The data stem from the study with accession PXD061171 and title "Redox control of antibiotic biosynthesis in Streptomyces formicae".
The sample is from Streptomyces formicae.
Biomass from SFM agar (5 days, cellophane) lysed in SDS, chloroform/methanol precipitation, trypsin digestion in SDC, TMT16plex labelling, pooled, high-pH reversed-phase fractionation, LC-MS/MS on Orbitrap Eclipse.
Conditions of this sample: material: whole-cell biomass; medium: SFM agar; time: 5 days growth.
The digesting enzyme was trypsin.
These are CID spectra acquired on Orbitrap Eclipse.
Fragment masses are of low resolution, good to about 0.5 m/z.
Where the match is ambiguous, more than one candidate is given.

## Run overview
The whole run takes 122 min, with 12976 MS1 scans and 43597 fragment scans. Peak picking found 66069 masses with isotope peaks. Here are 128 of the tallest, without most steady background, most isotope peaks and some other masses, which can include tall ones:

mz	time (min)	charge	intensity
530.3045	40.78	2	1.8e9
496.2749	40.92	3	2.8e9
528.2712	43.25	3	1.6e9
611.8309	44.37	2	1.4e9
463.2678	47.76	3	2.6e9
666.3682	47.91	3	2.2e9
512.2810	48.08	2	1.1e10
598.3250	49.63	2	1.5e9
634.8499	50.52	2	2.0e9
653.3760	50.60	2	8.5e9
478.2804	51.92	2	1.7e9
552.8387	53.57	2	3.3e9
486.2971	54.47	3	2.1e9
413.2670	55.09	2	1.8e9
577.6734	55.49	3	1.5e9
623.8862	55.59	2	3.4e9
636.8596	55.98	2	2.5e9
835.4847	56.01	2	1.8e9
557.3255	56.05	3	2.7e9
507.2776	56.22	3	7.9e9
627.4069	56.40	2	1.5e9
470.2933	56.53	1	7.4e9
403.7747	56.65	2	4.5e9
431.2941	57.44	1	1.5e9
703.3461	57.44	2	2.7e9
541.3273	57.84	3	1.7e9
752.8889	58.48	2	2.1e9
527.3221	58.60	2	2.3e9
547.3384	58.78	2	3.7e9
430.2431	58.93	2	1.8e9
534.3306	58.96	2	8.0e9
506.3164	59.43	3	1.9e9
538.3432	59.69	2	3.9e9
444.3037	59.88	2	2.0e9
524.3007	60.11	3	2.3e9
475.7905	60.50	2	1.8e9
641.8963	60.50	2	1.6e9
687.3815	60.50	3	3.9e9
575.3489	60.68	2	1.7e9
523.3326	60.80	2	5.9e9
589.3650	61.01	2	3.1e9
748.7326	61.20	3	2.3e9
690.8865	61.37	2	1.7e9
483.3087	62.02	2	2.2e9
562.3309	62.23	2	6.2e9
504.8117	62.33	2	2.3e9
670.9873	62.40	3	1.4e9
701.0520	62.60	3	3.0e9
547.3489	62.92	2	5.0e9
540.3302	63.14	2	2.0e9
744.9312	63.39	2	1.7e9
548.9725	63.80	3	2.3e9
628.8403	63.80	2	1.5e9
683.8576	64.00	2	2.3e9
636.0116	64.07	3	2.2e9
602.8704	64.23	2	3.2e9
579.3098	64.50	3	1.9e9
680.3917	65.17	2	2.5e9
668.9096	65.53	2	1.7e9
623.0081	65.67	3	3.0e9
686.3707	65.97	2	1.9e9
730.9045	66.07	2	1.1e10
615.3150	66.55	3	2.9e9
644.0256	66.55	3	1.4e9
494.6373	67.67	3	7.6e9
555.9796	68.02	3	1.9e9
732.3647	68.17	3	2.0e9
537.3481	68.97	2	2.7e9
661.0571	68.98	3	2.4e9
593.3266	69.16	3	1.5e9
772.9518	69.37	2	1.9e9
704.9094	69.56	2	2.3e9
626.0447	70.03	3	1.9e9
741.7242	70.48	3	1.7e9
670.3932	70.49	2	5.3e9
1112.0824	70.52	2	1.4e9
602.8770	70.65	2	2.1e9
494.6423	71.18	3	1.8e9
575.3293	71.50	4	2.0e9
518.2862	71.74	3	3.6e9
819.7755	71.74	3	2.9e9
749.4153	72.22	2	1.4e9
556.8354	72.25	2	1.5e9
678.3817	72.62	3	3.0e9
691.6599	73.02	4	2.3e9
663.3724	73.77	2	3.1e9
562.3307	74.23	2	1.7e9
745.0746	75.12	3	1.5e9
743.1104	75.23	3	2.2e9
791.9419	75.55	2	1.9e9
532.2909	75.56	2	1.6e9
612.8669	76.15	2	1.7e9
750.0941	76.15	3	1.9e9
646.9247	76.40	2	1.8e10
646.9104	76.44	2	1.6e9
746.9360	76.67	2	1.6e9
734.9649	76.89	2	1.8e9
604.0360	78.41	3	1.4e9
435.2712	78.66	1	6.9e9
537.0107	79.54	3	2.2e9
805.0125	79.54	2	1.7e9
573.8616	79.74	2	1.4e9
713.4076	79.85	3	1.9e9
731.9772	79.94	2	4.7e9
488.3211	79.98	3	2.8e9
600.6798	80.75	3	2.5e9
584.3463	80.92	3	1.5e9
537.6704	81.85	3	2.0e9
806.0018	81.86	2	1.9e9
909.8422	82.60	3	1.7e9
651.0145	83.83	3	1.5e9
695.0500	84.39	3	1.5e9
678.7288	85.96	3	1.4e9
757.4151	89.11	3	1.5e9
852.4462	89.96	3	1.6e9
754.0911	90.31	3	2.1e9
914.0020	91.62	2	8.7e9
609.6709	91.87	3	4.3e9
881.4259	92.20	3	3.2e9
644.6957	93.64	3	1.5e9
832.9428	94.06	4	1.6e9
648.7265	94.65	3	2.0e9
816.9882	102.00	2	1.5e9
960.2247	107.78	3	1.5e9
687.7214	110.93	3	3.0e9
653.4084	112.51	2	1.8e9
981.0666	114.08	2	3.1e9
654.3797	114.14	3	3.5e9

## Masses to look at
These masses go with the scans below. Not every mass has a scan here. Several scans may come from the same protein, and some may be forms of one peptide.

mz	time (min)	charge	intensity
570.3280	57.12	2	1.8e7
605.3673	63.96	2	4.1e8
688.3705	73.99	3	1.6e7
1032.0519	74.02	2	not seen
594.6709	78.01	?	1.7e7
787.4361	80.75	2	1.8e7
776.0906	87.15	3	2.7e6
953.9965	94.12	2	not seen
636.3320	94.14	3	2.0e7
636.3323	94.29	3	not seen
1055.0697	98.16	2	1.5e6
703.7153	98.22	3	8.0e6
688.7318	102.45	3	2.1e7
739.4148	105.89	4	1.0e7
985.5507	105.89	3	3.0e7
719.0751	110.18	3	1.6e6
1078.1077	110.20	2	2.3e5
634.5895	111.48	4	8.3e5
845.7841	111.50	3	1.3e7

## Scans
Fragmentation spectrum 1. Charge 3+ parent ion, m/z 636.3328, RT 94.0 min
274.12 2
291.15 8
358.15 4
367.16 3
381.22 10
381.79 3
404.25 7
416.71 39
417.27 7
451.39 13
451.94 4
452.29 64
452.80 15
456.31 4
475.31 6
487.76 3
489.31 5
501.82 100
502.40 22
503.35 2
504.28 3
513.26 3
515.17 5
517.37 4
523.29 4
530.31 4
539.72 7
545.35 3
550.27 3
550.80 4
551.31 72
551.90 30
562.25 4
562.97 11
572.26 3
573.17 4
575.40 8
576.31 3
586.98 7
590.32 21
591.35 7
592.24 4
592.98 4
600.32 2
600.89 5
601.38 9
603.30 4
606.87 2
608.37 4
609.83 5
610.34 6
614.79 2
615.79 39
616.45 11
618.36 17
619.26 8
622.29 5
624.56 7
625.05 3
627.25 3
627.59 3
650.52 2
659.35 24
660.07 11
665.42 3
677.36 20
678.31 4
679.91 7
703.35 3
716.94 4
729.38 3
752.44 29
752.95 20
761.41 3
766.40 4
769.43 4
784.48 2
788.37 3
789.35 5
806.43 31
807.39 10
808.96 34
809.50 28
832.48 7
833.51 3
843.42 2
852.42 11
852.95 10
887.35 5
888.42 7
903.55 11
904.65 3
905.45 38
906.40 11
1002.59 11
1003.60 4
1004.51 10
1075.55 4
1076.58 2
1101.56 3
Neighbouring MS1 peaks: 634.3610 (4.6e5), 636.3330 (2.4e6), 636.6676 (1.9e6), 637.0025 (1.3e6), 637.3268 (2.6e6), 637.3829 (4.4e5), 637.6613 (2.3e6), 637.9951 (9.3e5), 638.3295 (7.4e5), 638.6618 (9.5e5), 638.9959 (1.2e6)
Leading candidate: [TMTpro]-AQAWAAVVESDALSNA, secure, 99%
From: Aminopeptidase N (KY5_2765, A0A291Q8I6)
Matched peaks: y3 = 291.15, b4^2 = 381.22, y4 = 404.25, b6^2 = 452.29, y5 = 475.31, b7^2 = 501.82, b2 = 504.28, b8^2 = 551.31, y6-18 = 572.26, b3 = 575.40, b3 M+1 = 576.31, y6 = 590.32, y6 M+1 = 591.35, b9^2 = 615.79, b10^2 or y7-18 = 659.35, y7 = 677.36, y7 M+1 = 678.31, b12^2 = 752.44, b4 = 761.41, y8 = 806.43, y8 M+1 = 807.39, b13^2 = 808.96, b5 = 832.48, b5 M+1 = 833.51, b14^2 = 852.42, b6 = 903.55, b6 M+1 = 904.65, y9 = 905.45, y9 M+1 = 906.40, b7 = 1002.59, b7 M+1 = 1003.60, y10 = 1004.51, y11 = 1075.55, y11 M+1 = 1076.58

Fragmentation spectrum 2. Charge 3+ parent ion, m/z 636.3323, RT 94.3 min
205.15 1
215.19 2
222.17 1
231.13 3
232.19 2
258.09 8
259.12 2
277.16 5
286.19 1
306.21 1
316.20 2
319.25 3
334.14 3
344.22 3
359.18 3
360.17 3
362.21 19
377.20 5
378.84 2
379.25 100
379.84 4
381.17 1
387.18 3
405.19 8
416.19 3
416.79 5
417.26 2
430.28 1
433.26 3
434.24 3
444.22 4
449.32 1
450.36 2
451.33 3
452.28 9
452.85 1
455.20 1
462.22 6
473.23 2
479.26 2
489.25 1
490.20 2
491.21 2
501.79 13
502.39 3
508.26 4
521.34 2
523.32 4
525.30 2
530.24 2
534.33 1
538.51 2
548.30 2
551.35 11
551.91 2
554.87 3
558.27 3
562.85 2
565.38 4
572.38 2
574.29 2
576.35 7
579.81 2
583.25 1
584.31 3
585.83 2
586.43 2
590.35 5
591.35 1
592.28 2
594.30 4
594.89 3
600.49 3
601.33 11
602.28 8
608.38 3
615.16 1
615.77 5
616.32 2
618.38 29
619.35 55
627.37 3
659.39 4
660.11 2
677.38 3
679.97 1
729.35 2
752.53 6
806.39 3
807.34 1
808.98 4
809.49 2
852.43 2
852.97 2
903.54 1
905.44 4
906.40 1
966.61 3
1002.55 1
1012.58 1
Same precursor as scan 1 and at about the same time. Shared peaks include that scan's b6^2, b7^2, b8^2, y6, y7, y8 and y9.
Leading candidate: [TMTpro]-AQAWAAVVESDALSNA, probable, 90%
From: Aminopeptidase N (KY5_2765, A0A291Q8I6)
Matched peaks: b6^2 = 452.28, b7^2 = 501.79, b8^2 = 551.35, y6 = 590.35, y6 M+1 = 591.35, y7 = 677.38, y8 = 806.39, y8 M+1 = 807.34, y9 = 905.44, y9 M+1 = 906.40

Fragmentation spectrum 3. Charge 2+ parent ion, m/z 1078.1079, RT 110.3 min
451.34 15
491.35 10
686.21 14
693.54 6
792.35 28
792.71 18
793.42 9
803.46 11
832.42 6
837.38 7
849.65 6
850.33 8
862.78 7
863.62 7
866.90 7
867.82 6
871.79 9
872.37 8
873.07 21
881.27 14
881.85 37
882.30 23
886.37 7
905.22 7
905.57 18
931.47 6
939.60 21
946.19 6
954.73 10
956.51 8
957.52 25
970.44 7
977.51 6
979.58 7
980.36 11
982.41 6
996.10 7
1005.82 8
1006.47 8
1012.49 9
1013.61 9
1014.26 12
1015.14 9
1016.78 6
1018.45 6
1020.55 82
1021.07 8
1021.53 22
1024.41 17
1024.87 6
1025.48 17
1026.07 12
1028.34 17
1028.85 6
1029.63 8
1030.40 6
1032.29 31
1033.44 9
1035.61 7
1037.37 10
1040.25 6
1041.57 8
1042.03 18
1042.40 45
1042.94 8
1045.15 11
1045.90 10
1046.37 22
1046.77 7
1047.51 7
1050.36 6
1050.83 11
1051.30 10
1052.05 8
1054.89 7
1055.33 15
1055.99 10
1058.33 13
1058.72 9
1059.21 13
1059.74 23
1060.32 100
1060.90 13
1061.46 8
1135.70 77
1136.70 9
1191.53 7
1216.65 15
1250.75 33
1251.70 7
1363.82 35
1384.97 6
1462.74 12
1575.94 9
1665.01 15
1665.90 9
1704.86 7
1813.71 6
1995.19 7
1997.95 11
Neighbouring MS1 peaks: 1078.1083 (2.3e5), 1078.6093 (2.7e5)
Leading candidate: [TMTpro]-WWDIDPVFVLEK[TMTpro], secure, 99%
From: Ribosomal-protein-S18p-alanine acetyltransferase (KY5_4840, A0A291QE62)
Matched peaks: y1 = 451.34, b1 = 491.35, y3 = 693.54, y4 = 792.71, b4 = 905.57, y5 = 939.60, b5 = 1020.55, y7 = 1135.70, y7 M+1 = 1136.70, b7 = 1216.65, y8 = 1250.75, y8 M+1 = 1251.70, y9 = 1363.82, b9 = 1462.74, b10 = 1575.94, y11 = 1665.01, y11 M+1 = 1665.90, b11 = 1704.86

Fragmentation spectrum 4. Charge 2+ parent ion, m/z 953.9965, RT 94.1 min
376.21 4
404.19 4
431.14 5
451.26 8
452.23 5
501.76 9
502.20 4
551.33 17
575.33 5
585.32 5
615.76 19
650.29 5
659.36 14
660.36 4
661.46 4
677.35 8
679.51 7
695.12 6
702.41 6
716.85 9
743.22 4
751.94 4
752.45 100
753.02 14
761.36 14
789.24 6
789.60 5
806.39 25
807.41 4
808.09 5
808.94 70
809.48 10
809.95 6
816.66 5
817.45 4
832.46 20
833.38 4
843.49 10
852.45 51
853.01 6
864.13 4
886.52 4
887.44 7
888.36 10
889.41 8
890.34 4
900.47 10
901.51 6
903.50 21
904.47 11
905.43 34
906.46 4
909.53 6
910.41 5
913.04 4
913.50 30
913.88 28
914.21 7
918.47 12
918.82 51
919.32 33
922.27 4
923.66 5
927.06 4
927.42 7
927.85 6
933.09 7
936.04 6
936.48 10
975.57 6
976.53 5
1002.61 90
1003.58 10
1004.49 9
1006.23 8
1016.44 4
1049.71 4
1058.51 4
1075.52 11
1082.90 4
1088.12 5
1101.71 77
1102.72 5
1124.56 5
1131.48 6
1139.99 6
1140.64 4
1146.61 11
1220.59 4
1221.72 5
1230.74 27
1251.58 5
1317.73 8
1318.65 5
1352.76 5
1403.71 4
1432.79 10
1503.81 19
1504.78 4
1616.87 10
Same neutral mass as scan 1, at another charge and at about the same time. Shared peaks include scan 1's b6, b7, y4, y7, y8, y9, y10 and y11.
Leading candidate: [TMTpro]-AQAWAAVVESDALSNA, secure, 99%
From: Aminopeptidase N (KY5_2765, A0A291Q8I6)
Matched peaks: b1 = 376.21, y4 = 404.19, b3 = 575.33, y7-18 = 659.36, y7 = 677.35, b4 = 761.36, y8 = 806.39, y8 M+1 = 807.41, b5 = 832.46, b5 M+1 = 833.38, b6-17 = 886.52, y9-18 = 887.44, y9-17 = 888.36, b6 = 903.50, b6 M+1 = 904.47, y9 = 905.43, y9 M+1 = 906.46, b7 = 1002.61, b7 M+1 = 1003.58, y10 = 1004.49, y11-17 = 1058.51, y11 = 1075.52, b8 = 1101.71, b8 M+1 = 1102.72, y12 = 1146.61, b9 = 1230.74, b10 = 1317.73, b10 M+1 = 1318.65, y14 = 1403.71, b11 = 1432.79, b12 = 1503.81, b12 M+1 = 1504.78, b13 = 1616.87

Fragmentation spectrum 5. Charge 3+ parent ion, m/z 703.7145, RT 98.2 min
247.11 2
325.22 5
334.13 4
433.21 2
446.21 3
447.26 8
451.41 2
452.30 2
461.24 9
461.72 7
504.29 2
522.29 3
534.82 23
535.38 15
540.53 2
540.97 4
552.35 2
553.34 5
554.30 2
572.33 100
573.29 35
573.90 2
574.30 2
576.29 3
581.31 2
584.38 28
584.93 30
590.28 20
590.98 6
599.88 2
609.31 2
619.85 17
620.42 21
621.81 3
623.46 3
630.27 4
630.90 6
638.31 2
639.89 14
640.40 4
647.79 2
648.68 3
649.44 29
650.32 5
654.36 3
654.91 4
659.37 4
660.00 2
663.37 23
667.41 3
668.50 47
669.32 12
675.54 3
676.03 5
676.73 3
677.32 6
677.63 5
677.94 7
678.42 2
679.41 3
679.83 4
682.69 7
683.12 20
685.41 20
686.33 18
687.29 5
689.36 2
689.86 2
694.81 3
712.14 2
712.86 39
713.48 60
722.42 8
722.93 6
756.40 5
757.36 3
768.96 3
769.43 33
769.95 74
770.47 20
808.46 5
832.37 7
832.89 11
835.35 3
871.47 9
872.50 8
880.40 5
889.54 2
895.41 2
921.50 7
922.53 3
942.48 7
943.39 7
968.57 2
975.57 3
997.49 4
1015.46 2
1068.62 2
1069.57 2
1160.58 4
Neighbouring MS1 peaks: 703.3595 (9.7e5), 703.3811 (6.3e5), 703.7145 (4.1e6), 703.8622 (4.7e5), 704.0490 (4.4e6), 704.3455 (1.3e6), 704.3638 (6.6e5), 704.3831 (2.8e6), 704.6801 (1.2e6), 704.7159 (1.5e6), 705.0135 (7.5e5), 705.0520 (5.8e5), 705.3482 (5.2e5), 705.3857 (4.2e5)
Leading candidate: [TMTpro]-FTPSLAFVADALPDNAR, secure, 99%
From: Ribosome-binding factor A (rbfA, A0A291QGN7)
Matched peaks: b1 = 452.30, b7^2 = 534.82, b2-18 = 535.38, b2 = 553.34, b2 M+1 = 554.30, y5 = 572.33, y5 M+1 = 573.29, b8^2 = 584.38, b9^2 = 619.85, y6-18 = 667.41, b10-18^2 = 668.50, y6 = 685.41, b11^2 = 712.86, y7 = 756.40, y7 M+1 = 757.36, b12^2 = 769.43, y8 = 871.47, b6 = 921.50, b6 M+1 = 922.53, y9 = 942.48, b7 = 1068.62

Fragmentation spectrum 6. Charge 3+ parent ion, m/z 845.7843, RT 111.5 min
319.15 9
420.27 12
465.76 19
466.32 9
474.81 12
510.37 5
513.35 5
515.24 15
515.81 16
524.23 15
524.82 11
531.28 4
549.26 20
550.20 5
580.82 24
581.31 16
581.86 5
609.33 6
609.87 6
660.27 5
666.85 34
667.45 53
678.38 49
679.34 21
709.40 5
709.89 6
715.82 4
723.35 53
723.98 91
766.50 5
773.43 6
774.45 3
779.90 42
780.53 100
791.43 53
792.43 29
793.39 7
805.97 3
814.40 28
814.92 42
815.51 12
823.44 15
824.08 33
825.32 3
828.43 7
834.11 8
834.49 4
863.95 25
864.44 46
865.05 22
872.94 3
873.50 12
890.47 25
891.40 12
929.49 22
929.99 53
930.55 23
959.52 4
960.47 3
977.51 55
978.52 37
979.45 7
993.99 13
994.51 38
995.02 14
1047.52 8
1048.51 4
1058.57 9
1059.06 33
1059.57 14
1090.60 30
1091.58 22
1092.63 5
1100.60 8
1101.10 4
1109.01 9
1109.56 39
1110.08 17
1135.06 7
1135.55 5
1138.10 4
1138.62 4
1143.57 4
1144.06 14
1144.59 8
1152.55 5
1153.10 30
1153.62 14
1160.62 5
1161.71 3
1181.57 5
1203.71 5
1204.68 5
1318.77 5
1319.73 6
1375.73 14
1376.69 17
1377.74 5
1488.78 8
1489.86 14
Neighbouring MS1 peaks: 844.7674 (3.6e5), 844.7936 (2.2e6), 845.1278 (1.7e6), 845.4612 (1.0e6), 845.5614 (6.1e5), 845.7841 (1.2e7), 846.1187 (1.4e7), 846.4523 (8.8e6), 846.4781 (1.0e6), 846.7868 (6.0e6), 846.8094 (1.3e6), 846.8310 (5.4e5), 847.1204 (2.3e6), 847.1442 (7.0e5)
Leading candidate: [TMTpro]-HAYGNTVLGDLLSVLEETSGR, secure, 99%
From: Aminopeptidase N (KY5_2765, A0A291Q8I6)
Matched peaks: y3 = 319.15, y4 = 420.27, b6^2 = 474.81, b2 = 513.35, b7^2 = 524.23, y5-18 = 531.28, y5 = 549.26, y5 M+1 = 550.20, b8^2 = 580.82, b9^2 = 609.33, b10^2 = 666.85, y6 = 678.38, y6 M+1 = 679.34, b11^2 = 723.35, y7-18 = 773.43, b12^2 = 779.90, y7 = 791.43, y7 M+1 = 792.43, b13^2 = 823.44, b14^2 = 872.94, y8 = 890.47, y8 M+1 = 891.40, b15^2 = 929.49, y18^2 or b6-18 = 930.55, y9-18 = 959.52, y9 = 977.51, y9 M+1 = 978.52, b16^2 = 994.51, b7 or y20^2 = 1047.52, b17^2 = 1059.06, y10 = 1090.60, y10 M+1 = 1091.58, b18^2 = 1109.56, b19^2 = 1153.10, b8 = 1160.62, b8 M+1 = 1161.71, y11 = 1203.71, y12 = 1318.77, y13 = 1375.73, y14 = 1488.78

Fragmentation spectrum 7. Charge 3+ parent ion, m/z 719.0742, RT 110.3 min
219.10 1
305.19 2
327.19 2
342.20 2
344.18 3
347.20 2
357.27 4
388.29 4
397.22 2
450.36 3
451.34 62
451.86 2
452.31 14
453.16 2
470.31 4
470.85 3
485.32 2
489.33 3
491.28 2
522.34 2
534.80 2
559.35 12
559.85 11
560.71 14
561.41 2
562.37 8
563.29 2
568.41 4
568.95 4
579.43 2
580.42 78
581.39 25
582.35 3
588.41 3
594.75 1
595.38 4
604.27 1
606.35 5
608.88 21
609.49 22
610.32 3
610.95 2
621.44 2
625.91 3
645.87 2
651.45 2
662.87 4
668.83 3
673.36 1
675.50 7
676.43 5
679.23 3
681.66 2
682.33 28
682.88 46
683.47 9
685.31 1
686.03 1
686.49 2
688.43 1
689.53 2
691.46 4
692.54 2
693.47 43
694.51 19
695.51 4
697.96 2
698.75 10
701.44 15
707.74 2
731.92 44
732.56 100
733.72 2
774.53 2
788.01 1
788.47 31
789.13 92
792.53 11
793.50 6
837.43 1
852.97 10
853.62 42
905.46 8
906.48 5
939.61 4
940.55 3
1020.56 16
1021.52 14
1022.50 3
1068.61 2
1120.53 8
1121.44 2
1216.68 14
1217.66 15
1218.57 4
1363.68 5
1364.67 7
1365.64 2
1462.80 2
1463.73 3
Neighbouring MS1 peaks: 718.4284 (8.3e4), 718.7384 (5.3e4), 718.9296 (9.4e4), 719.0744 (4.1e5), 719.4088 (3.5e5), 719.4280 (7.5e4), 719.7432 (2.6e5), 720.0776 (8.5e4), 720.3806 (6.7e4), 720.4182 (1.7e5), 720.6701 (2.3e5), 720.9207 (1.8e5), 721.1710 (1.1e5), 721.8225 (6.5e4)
Same neutral mass as scan 3, in a different charge state and at about the same time. Shared peaks include scan 3's b4, b5, b7, b9, y1, y3, y4 and y5.
Leading candidate: [TMTpro]-WWDIDPVFVLEK[TMTpro], secure, 99%
From: Ribosomal-protein-S18p-alanine acetyltransferase (KY5_4840, A0A291QE62)
Matched peaks: y1 = 451.34, y5^2 = 470.31, b6^2 or y7-18^2 = 559.35, y2-18 = 562.37, y2-18 M+1 = 563.29, y7^2 = 568.41, y2 = 580.42, y2 M+1 = 581.39, b7^2 = 608.88, y8^2 = 625.91, y3-18 = 675.50, b8^2 or y9^2 = 682.33, y3 = 693.47, y3 M+1 = 694.51, b9^2 = 731.92, b10^2 = 788.47, y4 = 792.53, y4 M+1 = 793.50, b11^2 = 852.97, b4 = 905.46, b4 M+1 = 906.48, y5 = 939.61, y5 M+1 = 940.55, b5 = 1020.56, b7 = 1216.68, b8 = 1363.68, b9 = 1462.80

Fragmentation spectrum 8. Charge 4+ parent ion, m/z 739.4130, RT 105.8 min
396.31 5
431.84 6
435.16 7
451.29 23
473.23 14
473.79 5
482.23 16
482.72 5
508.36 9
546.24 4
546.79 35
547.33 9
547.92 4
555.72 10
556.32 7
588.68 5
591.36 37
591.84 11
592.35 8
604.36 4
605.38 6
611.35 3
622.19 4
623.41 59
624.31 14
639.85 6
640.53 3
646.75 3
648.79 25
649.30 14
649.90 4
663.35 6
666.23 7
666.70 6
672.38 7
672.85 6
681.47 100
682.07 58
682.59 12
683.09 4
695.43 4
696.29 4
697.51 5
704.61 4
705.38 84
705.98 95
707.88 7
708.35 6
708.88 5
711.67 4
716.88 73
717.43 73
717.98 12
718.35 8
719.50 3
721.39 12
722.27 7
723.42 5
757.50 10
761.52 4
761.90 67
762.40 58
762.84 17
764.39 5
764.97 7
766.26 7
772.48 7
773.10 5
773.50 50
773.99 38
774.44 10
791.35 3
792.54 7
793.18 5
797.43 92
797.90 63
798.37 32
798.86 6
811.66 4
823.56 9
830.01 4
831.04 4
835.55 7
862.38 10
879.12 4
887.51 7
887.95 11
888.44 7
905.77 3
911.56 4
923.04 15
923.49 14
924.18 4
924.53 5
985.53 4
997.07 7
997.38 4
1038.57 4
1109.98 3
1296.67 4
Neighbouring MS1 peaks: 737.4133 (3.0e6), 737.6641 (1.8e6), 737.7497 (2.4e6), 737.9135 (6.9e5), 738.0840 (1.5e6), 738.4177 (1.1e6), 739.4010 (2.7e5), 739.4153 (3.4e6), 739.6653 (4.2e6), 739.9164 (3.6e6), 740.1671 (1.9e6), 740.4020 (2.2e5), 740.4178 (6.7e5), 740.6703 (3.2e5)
Leading candidate: [TMTpro]-SAEAGAATFADLIAPAVTAVSLN[Deamidated]GK[TMTpro], secure, 98%
From: Aminopeptidase N (KY5_2765, A0A291Q8I6)
Matched peaks: y1 = 451.29, y2 = 508.36, y3 = 623.41, y3 M+1 = 624.31, b4 = 663.35, y11^2 = 681.47, b12^2 = 705.38, y12^2 = 716.88, b13^2 = 761.90, y13^2 = 773.50, b6 = 791.35, b14^2 = 797.43, y5 = 823.56, b7 = 862.38, y15^2 = 887.95, y16^2 = 923.04, b11 = 1296.67

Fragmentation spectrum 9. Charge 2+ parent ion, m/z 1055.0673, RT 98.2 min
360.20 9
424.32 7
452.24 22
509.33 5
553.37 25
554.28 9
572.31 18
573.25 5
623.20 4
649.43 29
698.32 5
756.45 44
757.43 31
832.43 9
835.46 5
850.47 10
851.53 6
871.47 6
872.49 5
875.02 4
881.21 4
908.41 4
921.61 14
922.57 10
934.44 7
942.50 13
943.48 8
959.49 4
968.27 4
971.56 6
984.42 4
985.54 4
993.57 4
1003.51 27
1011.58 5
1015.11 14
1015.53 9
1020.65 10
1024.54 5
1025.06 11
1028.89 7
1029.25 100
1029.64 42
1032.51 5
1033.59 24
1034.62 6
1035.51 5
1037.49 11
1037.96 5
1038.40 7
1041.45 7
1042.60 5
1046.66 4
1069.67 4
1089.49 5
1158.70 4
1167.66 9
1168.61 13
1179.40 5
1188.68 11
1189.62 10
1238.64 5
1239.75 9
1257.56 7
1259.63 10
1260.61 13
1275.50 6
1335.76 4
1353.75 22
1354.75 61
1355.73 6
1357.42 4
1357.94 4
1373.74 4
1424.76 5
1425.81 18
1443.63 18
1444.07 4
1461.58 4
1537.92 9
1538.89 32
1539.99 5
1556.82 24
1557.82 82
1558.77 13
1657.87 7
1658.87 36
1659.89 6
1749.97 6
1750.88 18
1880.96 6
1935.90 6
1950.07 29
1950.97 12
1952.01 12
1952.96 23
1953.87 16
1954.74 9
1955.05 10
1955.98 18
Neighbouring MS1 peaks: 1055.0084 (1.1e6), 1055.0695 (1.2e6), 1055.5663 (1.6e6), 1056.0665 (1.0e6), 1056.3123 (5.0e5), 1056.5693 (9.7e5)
Same neutral mass as scan 5, at another charge and at about the same time. Recurring here: that scan's b1, b2, b6, y5, y7, y8 and y9.
Leading candidate: [TMTpro]-FTPSLAFVADALPDNAR, secure, 99%
From: Ribosome-binding factor A (rbfA, A0A291QGN7)
Matched peaks: y3 = 360.20, a1 = 424.32, b1 = 452.24, b2 = 553.37, y5 = 572.31, y5 M+1 = 573.25, y7 = 756.45, b5-18 = 832.43, b5 = 850.47, b5 M+1 = 851.53, y8 = 871.47, b6 = 921.61, b6 M+1 = 922.57, y9 = 942.50, y9 M+1 = 943.48, y10-17 = 1024.54, y10 = 1041.45, y10 M+1 = 1042.60, b8 = 1167.66, y11 = 1188.68, y11 M+1 = 1189.62, b9 = 1238.64, y12 = 1259.63, b10-18 = 1335.76, b10 = 1353.75, y13-18 = 1354.75, b11 = 1424.76, b12 = 1537.92, y15 = 1556.82, y16 = 1657.87, b14 = 1749.97

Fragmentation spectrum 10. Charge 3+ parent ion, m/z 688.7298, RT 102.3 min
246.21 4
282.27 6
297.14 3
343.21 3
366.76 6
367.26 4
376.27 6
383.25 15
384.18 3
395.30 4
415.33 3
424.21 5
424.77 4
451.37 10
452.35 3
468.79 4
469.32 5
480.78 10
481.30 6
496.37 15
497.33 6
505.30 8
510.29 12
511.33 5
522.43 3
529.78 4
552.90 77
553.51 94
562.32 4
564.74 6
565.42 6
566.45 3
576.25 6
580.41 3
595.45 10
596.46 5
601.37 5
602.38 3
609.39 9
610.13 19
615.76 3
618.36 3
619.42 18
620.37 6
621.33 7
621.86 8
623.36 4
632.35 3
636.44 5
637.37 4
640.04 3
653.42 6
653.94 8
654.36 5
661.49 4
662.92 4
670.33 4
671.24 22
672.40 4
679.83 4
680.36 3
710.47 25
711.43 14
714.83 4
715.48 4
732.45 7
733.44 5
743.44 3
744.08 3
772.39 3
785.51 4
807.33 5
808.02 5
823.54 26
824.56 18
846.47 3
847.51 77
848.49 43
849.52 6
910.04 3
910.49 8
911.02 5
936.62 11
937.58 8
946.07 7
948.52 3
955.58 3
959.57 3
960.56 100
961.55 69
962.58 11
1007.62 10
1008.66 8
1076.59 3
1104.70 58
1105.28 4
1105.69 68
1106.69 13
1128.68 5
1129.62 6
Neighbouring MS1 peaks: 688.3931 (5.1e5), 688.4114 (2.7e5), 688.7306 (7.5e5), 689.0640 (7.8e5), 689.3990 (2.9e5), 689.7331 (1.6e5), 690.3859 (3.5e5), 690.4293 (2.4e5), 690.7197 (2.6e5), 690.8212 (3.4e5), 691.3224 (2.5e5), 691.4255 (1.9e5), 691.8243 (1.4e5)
Leading candidate: [TMTpro]-AEGGLDIPALLDVLHAR, secure, 99%
From: Riboflavin biosynthesis protein RibD (KY5_1194c, A0A291Q3M6)
Matched peaks: y2 = 246.21, b1 = 376.27, y3 = 383.25, y3 M+1 = 384.18, b7^2 = 480.78, y4 = 496.37, y4 M+1 = 497.33, b2 = 505.30, y10^2 = 552.90, b3 = 562.32, y5 = 595.45, y11^2 = 609.39, b4 = 619.42, b4 M+1 = 620.37, b10^2 = 621.86, y6 = 710.47, y6 M+1 = 711.43, b5 = 732.45, y7 = 823.54, b6 = 847.51, b6 M+1 = 848.49, b15^2 = 910.04, y8 = 936.62, y8 M+1 = 937.58, b7 = 960.56, b7 M+1 = 961.55, y9 = 1007.62, y9 M+1 = 1008.66, y10 = 1104.70, b9 = 1128.68

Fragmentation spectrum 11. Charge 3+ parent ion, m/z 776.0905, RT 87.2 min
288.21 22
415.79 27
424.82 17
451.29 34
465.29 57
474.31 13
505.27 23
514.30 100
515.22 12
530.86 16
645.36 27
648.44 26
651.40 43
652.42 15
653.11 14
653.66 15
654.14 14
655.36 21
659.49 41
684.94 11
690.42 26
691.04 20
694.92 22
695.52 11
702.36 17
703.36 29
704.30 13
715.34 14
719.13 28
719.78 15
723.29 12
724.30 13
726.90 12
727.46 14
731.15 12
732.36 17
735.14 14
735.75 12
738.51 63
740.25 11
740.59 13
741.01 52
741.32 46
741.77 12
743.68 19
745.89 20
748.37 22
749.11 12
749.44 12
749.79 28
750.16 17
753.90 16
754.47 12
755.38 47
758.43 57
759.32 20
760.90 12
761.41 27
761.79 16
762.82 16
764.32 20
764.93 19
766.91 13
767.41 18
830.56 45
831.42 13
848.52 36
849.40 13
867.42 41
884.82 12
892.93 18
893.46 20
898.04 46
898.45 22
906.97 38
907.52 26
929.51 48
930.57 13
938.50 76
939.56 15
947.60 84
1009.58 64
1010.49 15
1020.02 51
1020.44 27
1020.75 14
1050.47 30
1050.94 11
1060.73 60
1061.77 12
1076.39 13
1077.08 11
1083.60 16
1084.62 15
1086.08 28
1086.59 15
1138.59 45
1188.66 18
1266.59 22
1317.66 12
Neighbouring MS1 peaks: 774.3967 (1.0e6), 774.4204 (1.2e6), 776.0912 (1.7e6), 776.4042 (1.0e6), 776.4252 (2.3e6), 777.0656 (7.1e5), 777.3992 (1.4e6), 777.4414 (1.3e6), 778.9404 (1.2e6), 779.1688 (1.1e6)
Leading candidate: [TMTpro]-ITELSVLQEAAESHPELR, secure, 99%
From: Aminopeptidase N (KY5_2765, A0A291Q8I6)
Matched peaks: y2 = 288.21, y9^2 = 505.27, y4 = 514.30, y4 M+1 = 515.22, b3 = 648.44, y5 = 651.40, y5 M+1 = 652.42, b9^2 = 659.49, y12^2 = 690.42, b10^2 = 694.92, y6 = 738.51, b5-18 = 830.56, b5-18 M+1 = 831.42, b5 = 848.52, b5 M+1 = 849.40, y7 = 867.42, b14-18^2 = 898.04, b14^2 = 906.97, y8 = 938.50, y8 M+1 = 939.56, b6 = 947.60, y9 = 1009.58, y9 M+1 = 1010.49, b16^2 = 1020.02, b7 = 1060.73, b7 M+1 = 1061.77, y10 = 1138.59, b8 = 1188.66, y11 = 1266.59

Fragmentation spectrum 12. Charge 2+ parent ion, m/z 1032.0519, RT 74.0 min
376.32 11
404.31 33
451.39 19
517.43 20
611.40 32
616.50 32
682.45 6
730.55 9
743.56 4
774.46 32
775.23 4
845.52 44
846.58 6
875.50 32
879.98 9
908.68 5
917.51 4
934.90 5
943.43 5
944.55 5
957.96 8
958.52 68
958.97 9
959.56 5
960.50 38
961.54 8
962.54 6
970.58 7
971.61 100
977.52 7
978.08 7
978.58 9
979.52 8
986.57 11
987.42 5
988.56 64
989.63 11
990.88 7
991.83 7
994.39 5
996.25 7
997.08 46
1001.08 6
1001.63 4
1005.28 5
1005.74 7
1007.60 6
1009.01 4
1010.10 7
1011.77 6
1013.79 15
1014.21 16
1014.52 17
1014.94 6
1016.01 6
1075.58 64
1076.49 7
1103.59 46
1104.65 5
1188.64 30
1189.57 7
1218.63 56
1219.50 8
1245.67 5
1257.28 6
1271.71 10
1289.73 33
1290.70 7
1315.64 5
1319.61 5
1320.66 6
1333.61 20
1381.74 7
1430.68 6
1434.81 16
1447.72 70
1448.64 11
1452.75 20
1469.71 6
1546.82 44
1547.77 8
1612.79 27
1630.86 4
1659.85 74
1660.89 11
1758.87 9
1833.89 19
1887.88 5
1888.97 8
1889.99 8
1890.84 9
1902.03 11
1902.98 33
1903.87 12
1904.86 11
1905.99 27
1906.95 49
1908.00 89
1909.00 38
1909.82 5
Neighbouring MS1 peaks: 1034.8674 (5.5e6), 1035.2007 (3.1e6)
Leading candidate: [TMTpro]-VLVNDDDLTYC[Carbamidomethyl]K[TMTpro], secure, 99%
From: Aminopeptidase N (KY5_2765, A0A291Q8I6)
Matched peaks: a1 = 376.32, b1 = 404.31, y1 = 451.39, b2 = 517.43, y2 = 611.40, b3 = 616.50, b4 = 730.55, y3 = 774.46, b5 = 845.52, b5 M+1 = 846.58, y4 = 875.50, b6 = 960.50, b6 M+1 = 961.54, y5-18 = 970.58, y5 = 988.56, y5 M+1 = 989.63, b7 = 1075.58, b7 M+1 = 1076.49, y6 = 1103.59, y6 M+1 = 1104.65, b8 = 1188.64, b8 M+1 = 1189.57, y7 = 1218.63, y7 M+1 = 1219.50, b9-18 = 1271.71, b9 = 1289.73, b9 M+1 = 1290.70, y8-18 = 1315.64, y8 = 1333.61, y9-17 = 1430.68, b10-18 = 1434.81, y9 = 1447.72, y9 M+1 = 1448.64, b10 = 1452.75, y10 = 1546.82, y10 M+1 = 1547.77, b11 = 1612.79, y11 = 1659.85, y11 M+1 = 1660.89

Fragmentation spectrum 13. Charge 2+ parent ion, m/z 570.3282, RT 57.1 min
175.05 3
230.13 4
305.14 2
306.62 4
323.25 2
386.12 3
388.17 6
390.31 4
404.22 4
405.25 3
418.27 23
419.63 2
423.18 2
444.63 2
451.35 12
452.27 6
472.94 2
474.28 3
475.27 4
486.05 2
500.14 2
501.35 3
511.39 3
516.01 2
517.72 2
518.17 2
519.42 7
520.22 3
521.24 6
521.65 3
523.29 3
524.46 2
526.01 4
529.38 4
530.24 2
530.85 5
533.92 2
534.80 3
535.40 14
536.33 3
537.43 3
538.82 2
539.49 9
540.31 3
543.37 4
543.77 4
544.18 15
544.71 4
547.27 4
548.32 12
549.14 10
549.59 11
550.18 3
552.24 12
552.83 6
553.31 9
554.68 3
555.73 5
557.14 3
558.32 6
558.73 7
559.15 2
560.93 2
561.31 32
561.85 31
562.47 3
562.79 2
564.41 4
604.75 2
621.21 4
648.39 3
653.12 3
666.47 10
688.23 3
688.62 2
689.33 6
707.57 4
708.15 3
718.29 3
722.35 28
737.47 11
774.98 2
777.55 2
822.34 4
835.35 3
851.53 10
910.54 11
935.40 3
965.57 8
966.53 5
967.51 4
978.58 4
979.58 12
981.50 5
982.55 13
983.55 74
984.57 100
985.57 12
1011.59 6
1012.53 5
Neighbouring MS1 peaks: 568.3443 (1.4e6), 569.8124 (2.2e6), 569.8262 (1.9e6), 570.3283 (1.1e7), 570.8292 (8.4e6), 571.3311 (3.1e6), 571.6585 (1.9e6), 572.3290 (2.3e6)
Leading candidate: [TMTpro]-ITFANNR, secure, 98%
From: Aminopeptidase N (KY5_2765, A0A291Q8I6)
Matched peaks: y1 = 175.05, a1 = 390.31, b1 = 418.27, y4 = 474.28, b2-18 = 501.35, b2 = 519.42, p-18^2 = 561.31, b3-18 = 648.39, b3 = 666.47, y6 = 722.35, b4 = 737.47, b5 = 851.53, b6 = 965.57, b6 M+1 = 966.53

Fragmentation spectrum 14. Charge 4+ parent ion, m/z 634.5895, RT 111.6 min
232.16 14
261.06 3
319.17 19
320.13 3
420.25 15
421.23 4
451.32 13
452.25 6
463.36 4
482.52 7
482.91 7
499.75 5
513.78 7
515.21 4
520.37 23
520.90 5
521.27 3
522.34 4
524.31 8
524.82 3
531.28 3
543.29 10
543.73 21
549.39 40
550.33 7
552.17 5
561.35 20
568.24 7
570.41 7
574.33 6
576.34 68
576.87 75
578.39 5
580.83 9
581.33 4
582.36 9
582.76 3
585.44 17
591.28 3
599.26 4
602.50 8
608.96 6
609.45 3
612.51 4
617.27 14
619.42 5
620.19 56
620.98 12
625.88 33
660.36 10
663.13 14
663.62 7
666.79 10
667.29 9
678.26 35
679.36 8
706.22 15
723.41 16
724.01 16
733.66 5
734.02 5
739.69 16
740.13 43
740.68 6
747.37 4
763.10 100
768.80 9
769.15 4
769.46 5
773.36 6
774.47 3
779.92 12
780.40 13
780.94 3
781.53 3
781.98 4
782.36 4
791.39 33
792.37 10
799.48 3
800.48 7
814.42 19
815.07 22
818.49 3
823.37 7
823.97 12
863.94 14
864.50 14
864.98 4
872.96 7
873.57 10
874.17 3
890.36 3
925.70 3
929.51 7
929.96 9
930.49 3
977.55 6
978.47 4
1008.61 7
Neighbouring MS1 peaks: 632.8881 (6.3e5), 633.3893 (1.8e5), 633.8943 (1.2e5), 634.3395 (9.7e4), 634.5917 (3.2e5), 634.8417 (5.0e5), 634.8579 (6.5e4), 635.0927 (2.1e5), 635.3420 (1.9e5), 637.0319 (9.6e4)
Same neutral mass as scan 6, at another charge and at about the same time. The peaks in common include that scan's b15^2, y3, y4, y5, y6, y7, y8 and y9.
Leading candidate: [TMTpro]-HAYGNTVLGDLLSVLEETSGR, secure, 99%
From: Aminopeptidase N (KY5_2765, A0A291Q8I6)
Matched peaks: y2 = 232.16, y3 = 319.17, y4 = 420.25, y4 M+1 = 421.23, b7^2 = 524.31, y5-18 = 531.28, y5 = 549.39, y5 M+1 = 550.33, b8^2 = 580.83, b10^2 = 666.79, y6 = 678.26, b11^2 = 723.41, y7-18 = 773.36, y7-18 M+1 = 774.47, b12^2 = 780.40, y7 = 791.39, y7 M+1 = 792.37, b13-18^2 = 814.42, b14-18^2 = 863.94, b14^2 = 872.96, y8 = 890.36, b15^2 = 929.51, y9 = 977.55, y9 M+1 = 978.47

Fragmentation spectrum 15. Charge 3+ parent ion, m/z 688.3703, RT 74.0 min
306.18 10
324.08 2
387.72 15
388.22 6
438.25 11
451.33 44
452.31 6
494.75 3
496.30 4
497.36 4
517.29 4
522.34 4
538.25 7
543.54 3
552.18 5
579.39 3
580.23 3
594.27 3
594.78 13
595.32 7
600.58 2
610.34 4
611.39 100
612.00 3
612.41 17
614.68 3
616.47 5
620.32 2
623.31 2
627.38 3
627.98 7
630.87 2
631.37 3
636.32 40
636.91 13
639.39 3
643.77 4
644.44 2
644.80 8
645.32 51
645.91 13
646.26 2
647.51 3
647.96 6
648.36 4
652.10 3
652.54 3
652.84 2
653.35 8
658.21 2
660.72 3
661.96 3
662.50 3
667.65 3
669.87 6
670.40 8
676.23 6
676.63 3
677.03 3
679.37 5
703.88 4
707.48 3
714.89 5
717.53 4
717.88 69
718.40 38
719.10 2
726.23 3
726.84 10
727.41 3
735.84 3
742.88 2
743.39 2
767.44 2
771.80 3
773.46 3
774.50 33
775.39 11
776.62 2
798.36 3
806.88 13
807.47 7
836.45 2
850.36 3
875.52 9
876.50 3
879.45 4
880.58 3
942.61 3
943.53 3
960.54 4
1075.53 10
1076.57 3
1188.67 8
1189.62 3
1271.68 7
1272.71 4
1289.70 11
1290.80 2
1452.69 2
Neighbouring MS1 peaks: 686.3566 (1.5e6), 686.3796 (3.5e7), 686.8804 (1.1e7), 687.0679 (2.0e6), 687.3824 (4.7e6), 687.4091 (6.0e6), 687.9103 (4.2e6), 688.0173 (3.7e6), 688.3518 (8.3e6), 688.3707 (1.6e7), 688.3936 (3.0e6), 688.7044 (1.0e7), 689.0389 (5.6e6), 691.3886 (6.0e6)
Same neutral mass as scan 12, at another charge and at about the same time. Shared peaks include that scan's b7, b8, b9, b10, y1, y2, y3 and y4.
Leading candidate: [TMTpro]-VLVNDDDLTYC[Carbamidomethyl]K[TMTpro], secure, 99%
From: Aminopeptidase N (KY5_2765, A0A291Q8I6)
Matched peaks: y2^2 = 306.18, y3^2 = 387.72, y4^2 = 438.25, y1 = 451.33, y1 M+1 = 452.31, b8^2 = 594.78, y2 = 611.39, b3 = 616.47, b9-18^2 = 636.32, b9^2 = 645.32, b10-18^2 = 717.88, b10^2 = 726.84, y3 = 774.50, y3 M+1 = 775.39, b11^2 = 806.88, y4 = 875.52, y4 M+1 = 876.50, b6 = 960.54, b7 = 1075.53, b7 M+1 = 1076.57, b8 = 1188.67, b8 M+1 = 1189.62, b9-18 = 1271.68, b9 = 1289.70, b9 M+1 = 1290.80, b10 = 1452.69

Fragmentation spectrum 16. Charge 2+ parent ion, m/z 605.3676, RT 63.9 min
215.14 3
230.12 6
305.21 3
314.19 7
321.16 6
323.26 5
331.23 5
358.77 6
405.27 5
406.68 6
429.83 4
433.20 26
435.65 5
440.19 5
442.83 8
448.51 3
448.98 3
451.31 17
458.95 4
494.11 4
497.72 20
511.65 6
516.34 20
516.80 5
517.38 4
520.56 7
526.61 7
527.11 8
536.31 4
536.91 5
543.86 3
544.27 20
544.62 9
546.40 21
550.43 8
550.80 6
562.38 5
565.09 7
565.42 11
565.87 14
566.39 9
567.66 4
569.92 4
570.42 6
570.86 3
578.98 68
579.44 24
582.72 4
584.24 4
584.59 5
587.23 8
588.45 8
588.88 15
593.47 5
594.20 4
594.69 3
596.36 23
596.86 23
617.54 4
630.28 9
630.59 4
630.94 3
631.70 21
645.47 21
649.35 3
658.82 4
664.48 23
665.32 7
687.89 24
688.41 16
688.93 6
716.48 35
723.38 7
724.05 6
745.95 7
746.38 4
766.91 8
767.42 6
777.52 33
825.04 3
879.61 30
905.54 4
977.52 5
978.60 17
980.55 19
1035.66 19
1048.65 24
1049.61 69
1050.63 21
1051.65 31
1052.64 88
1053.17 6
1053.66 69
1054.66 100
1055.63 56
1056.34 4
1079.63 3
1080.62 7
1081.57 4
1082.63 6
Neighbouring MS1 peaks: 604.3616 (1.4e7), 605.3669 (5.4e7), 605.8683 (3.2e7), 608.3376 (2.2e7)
Leading candidate: [TMTpro]-QLVAYVGR, secure, 99%
From: Aminopeptidase N (KY5_2765, A0A291Q8I6)
Matched peaks: y2-17 = 215.14, y3-17 = 314.19, y3 = 331.23, a1 = 405.27, b1 = 433.20, b2 = 546.40, y5 = 565.42, p-18^2 = 596.36, a3 = 617.54, b3 = 645.47, y6 = 664.48, y6 M+1 = 665.32, b4 = 716.48, y7 = 777.52, b5 = 879.61, b6 = 978.60, b7 = 1035.66

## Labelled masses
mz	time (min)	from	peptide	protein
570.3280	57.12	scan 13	[TMTpro]-ITFANNR	Aminopeptidase N (A0A291Q8I6)
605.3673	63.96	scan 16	[TMTpro]-QLVAYVGR	Aminopeptidase N (A0A291Q8I6)
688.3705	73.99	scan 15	[TMTpro]-VLVNDDDLTYC[Carbamidomethyl]K[TMTpro]	Aminopeptidase N (A0A291Q8I6)
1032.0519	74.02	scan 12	[TMTpro]-VLVNDDDLTYC[Carbamidomethyl]K[TMTpro]	Aminopeptidase N (A0A291Q8I6)
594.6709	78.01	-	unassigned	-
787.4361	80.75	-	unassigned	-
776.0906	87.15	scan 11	[TMTpro]-ITELSVLQEAAESHPELR	Aminopeptidase N (A0A291Q8I6)
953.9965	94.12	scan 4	[TMTpro]-AQAWAAVVESDALSNA	Aminopeptidase N (A0A291Q8I6)
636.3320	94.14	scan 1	[TMTpro]-AQAWAAVVESDALSNA	Aminopeptidase N (A0A291Q8I6)
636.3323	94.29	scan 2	[TMTpro]-AQAWAAVVESDALSNA	Aminopeptidase N (A0A291Q8I6)
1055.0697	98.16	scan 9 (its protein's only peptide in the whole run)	[TMTpro]-FTPSLAFVADALPDNAR	rbfA (rests on one peptide)
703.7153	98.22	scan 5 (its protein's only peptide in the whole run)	[TMTpro]-FTPSLAFVADALPDNAR	rbfA (rests on one peptide)
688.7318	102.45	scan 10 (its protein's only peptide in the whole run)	[TMTpro]-AEGGLDIPALLDVLHAR	Riboflavin biosynthesis protein RibD (A0A291Q3M6) (rests on one peptide)
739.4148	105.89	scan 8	[TMTpro]-SAEAGAATFADLIAPAVTAVSLN[Deamidated]GK[TMTpro]	Aminopeptidase N (A0A291Q8I6)
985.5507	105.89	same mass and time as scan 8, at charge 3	[TMTpro]-SAEAGAATFADLIAPAVTAVSLN[Deamidated]GK[TMTpro]	Aminopeptidase N (A0A291Q8I6)
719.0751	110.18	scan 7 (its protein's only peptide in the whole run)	[TMTpro]-WWDIDPVFVLEK[TMTpro]	Ribosomal-protein-S18p-alanine acetyltransferase (A0A291QE62) (rests on one peptide)
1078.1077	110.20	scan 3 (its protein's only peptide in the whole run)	[TMTpro]-WWDIDPVFVLEK[TMTpro]	Ribosomal-protein-S18p-alanine acetyltransferase (A0A291QE62) (rests on one peptide)
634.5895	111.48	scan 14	[TMTpro]-HAYGNTVLGDLLSVLEETSGR	Aminopeptidase N (A0A291Q8I6)
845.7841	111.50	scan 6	[TMTpro]-HAYGNTVLGDLLSVLEETSGR	Aminopeptidase N (A0A291Q8I6)

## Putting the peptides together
- Scans 1, 2, 4, 6, 8, 11, 12, 13, 14, 15 and 16: 7 peptides of Aminopeptidase N (KY5_2765, A0A291Q8I6). These scans cover residues 53-77, 351-357, 401-408, 422-442, 472-489, 535-546 and 741-756 of its 857 residues.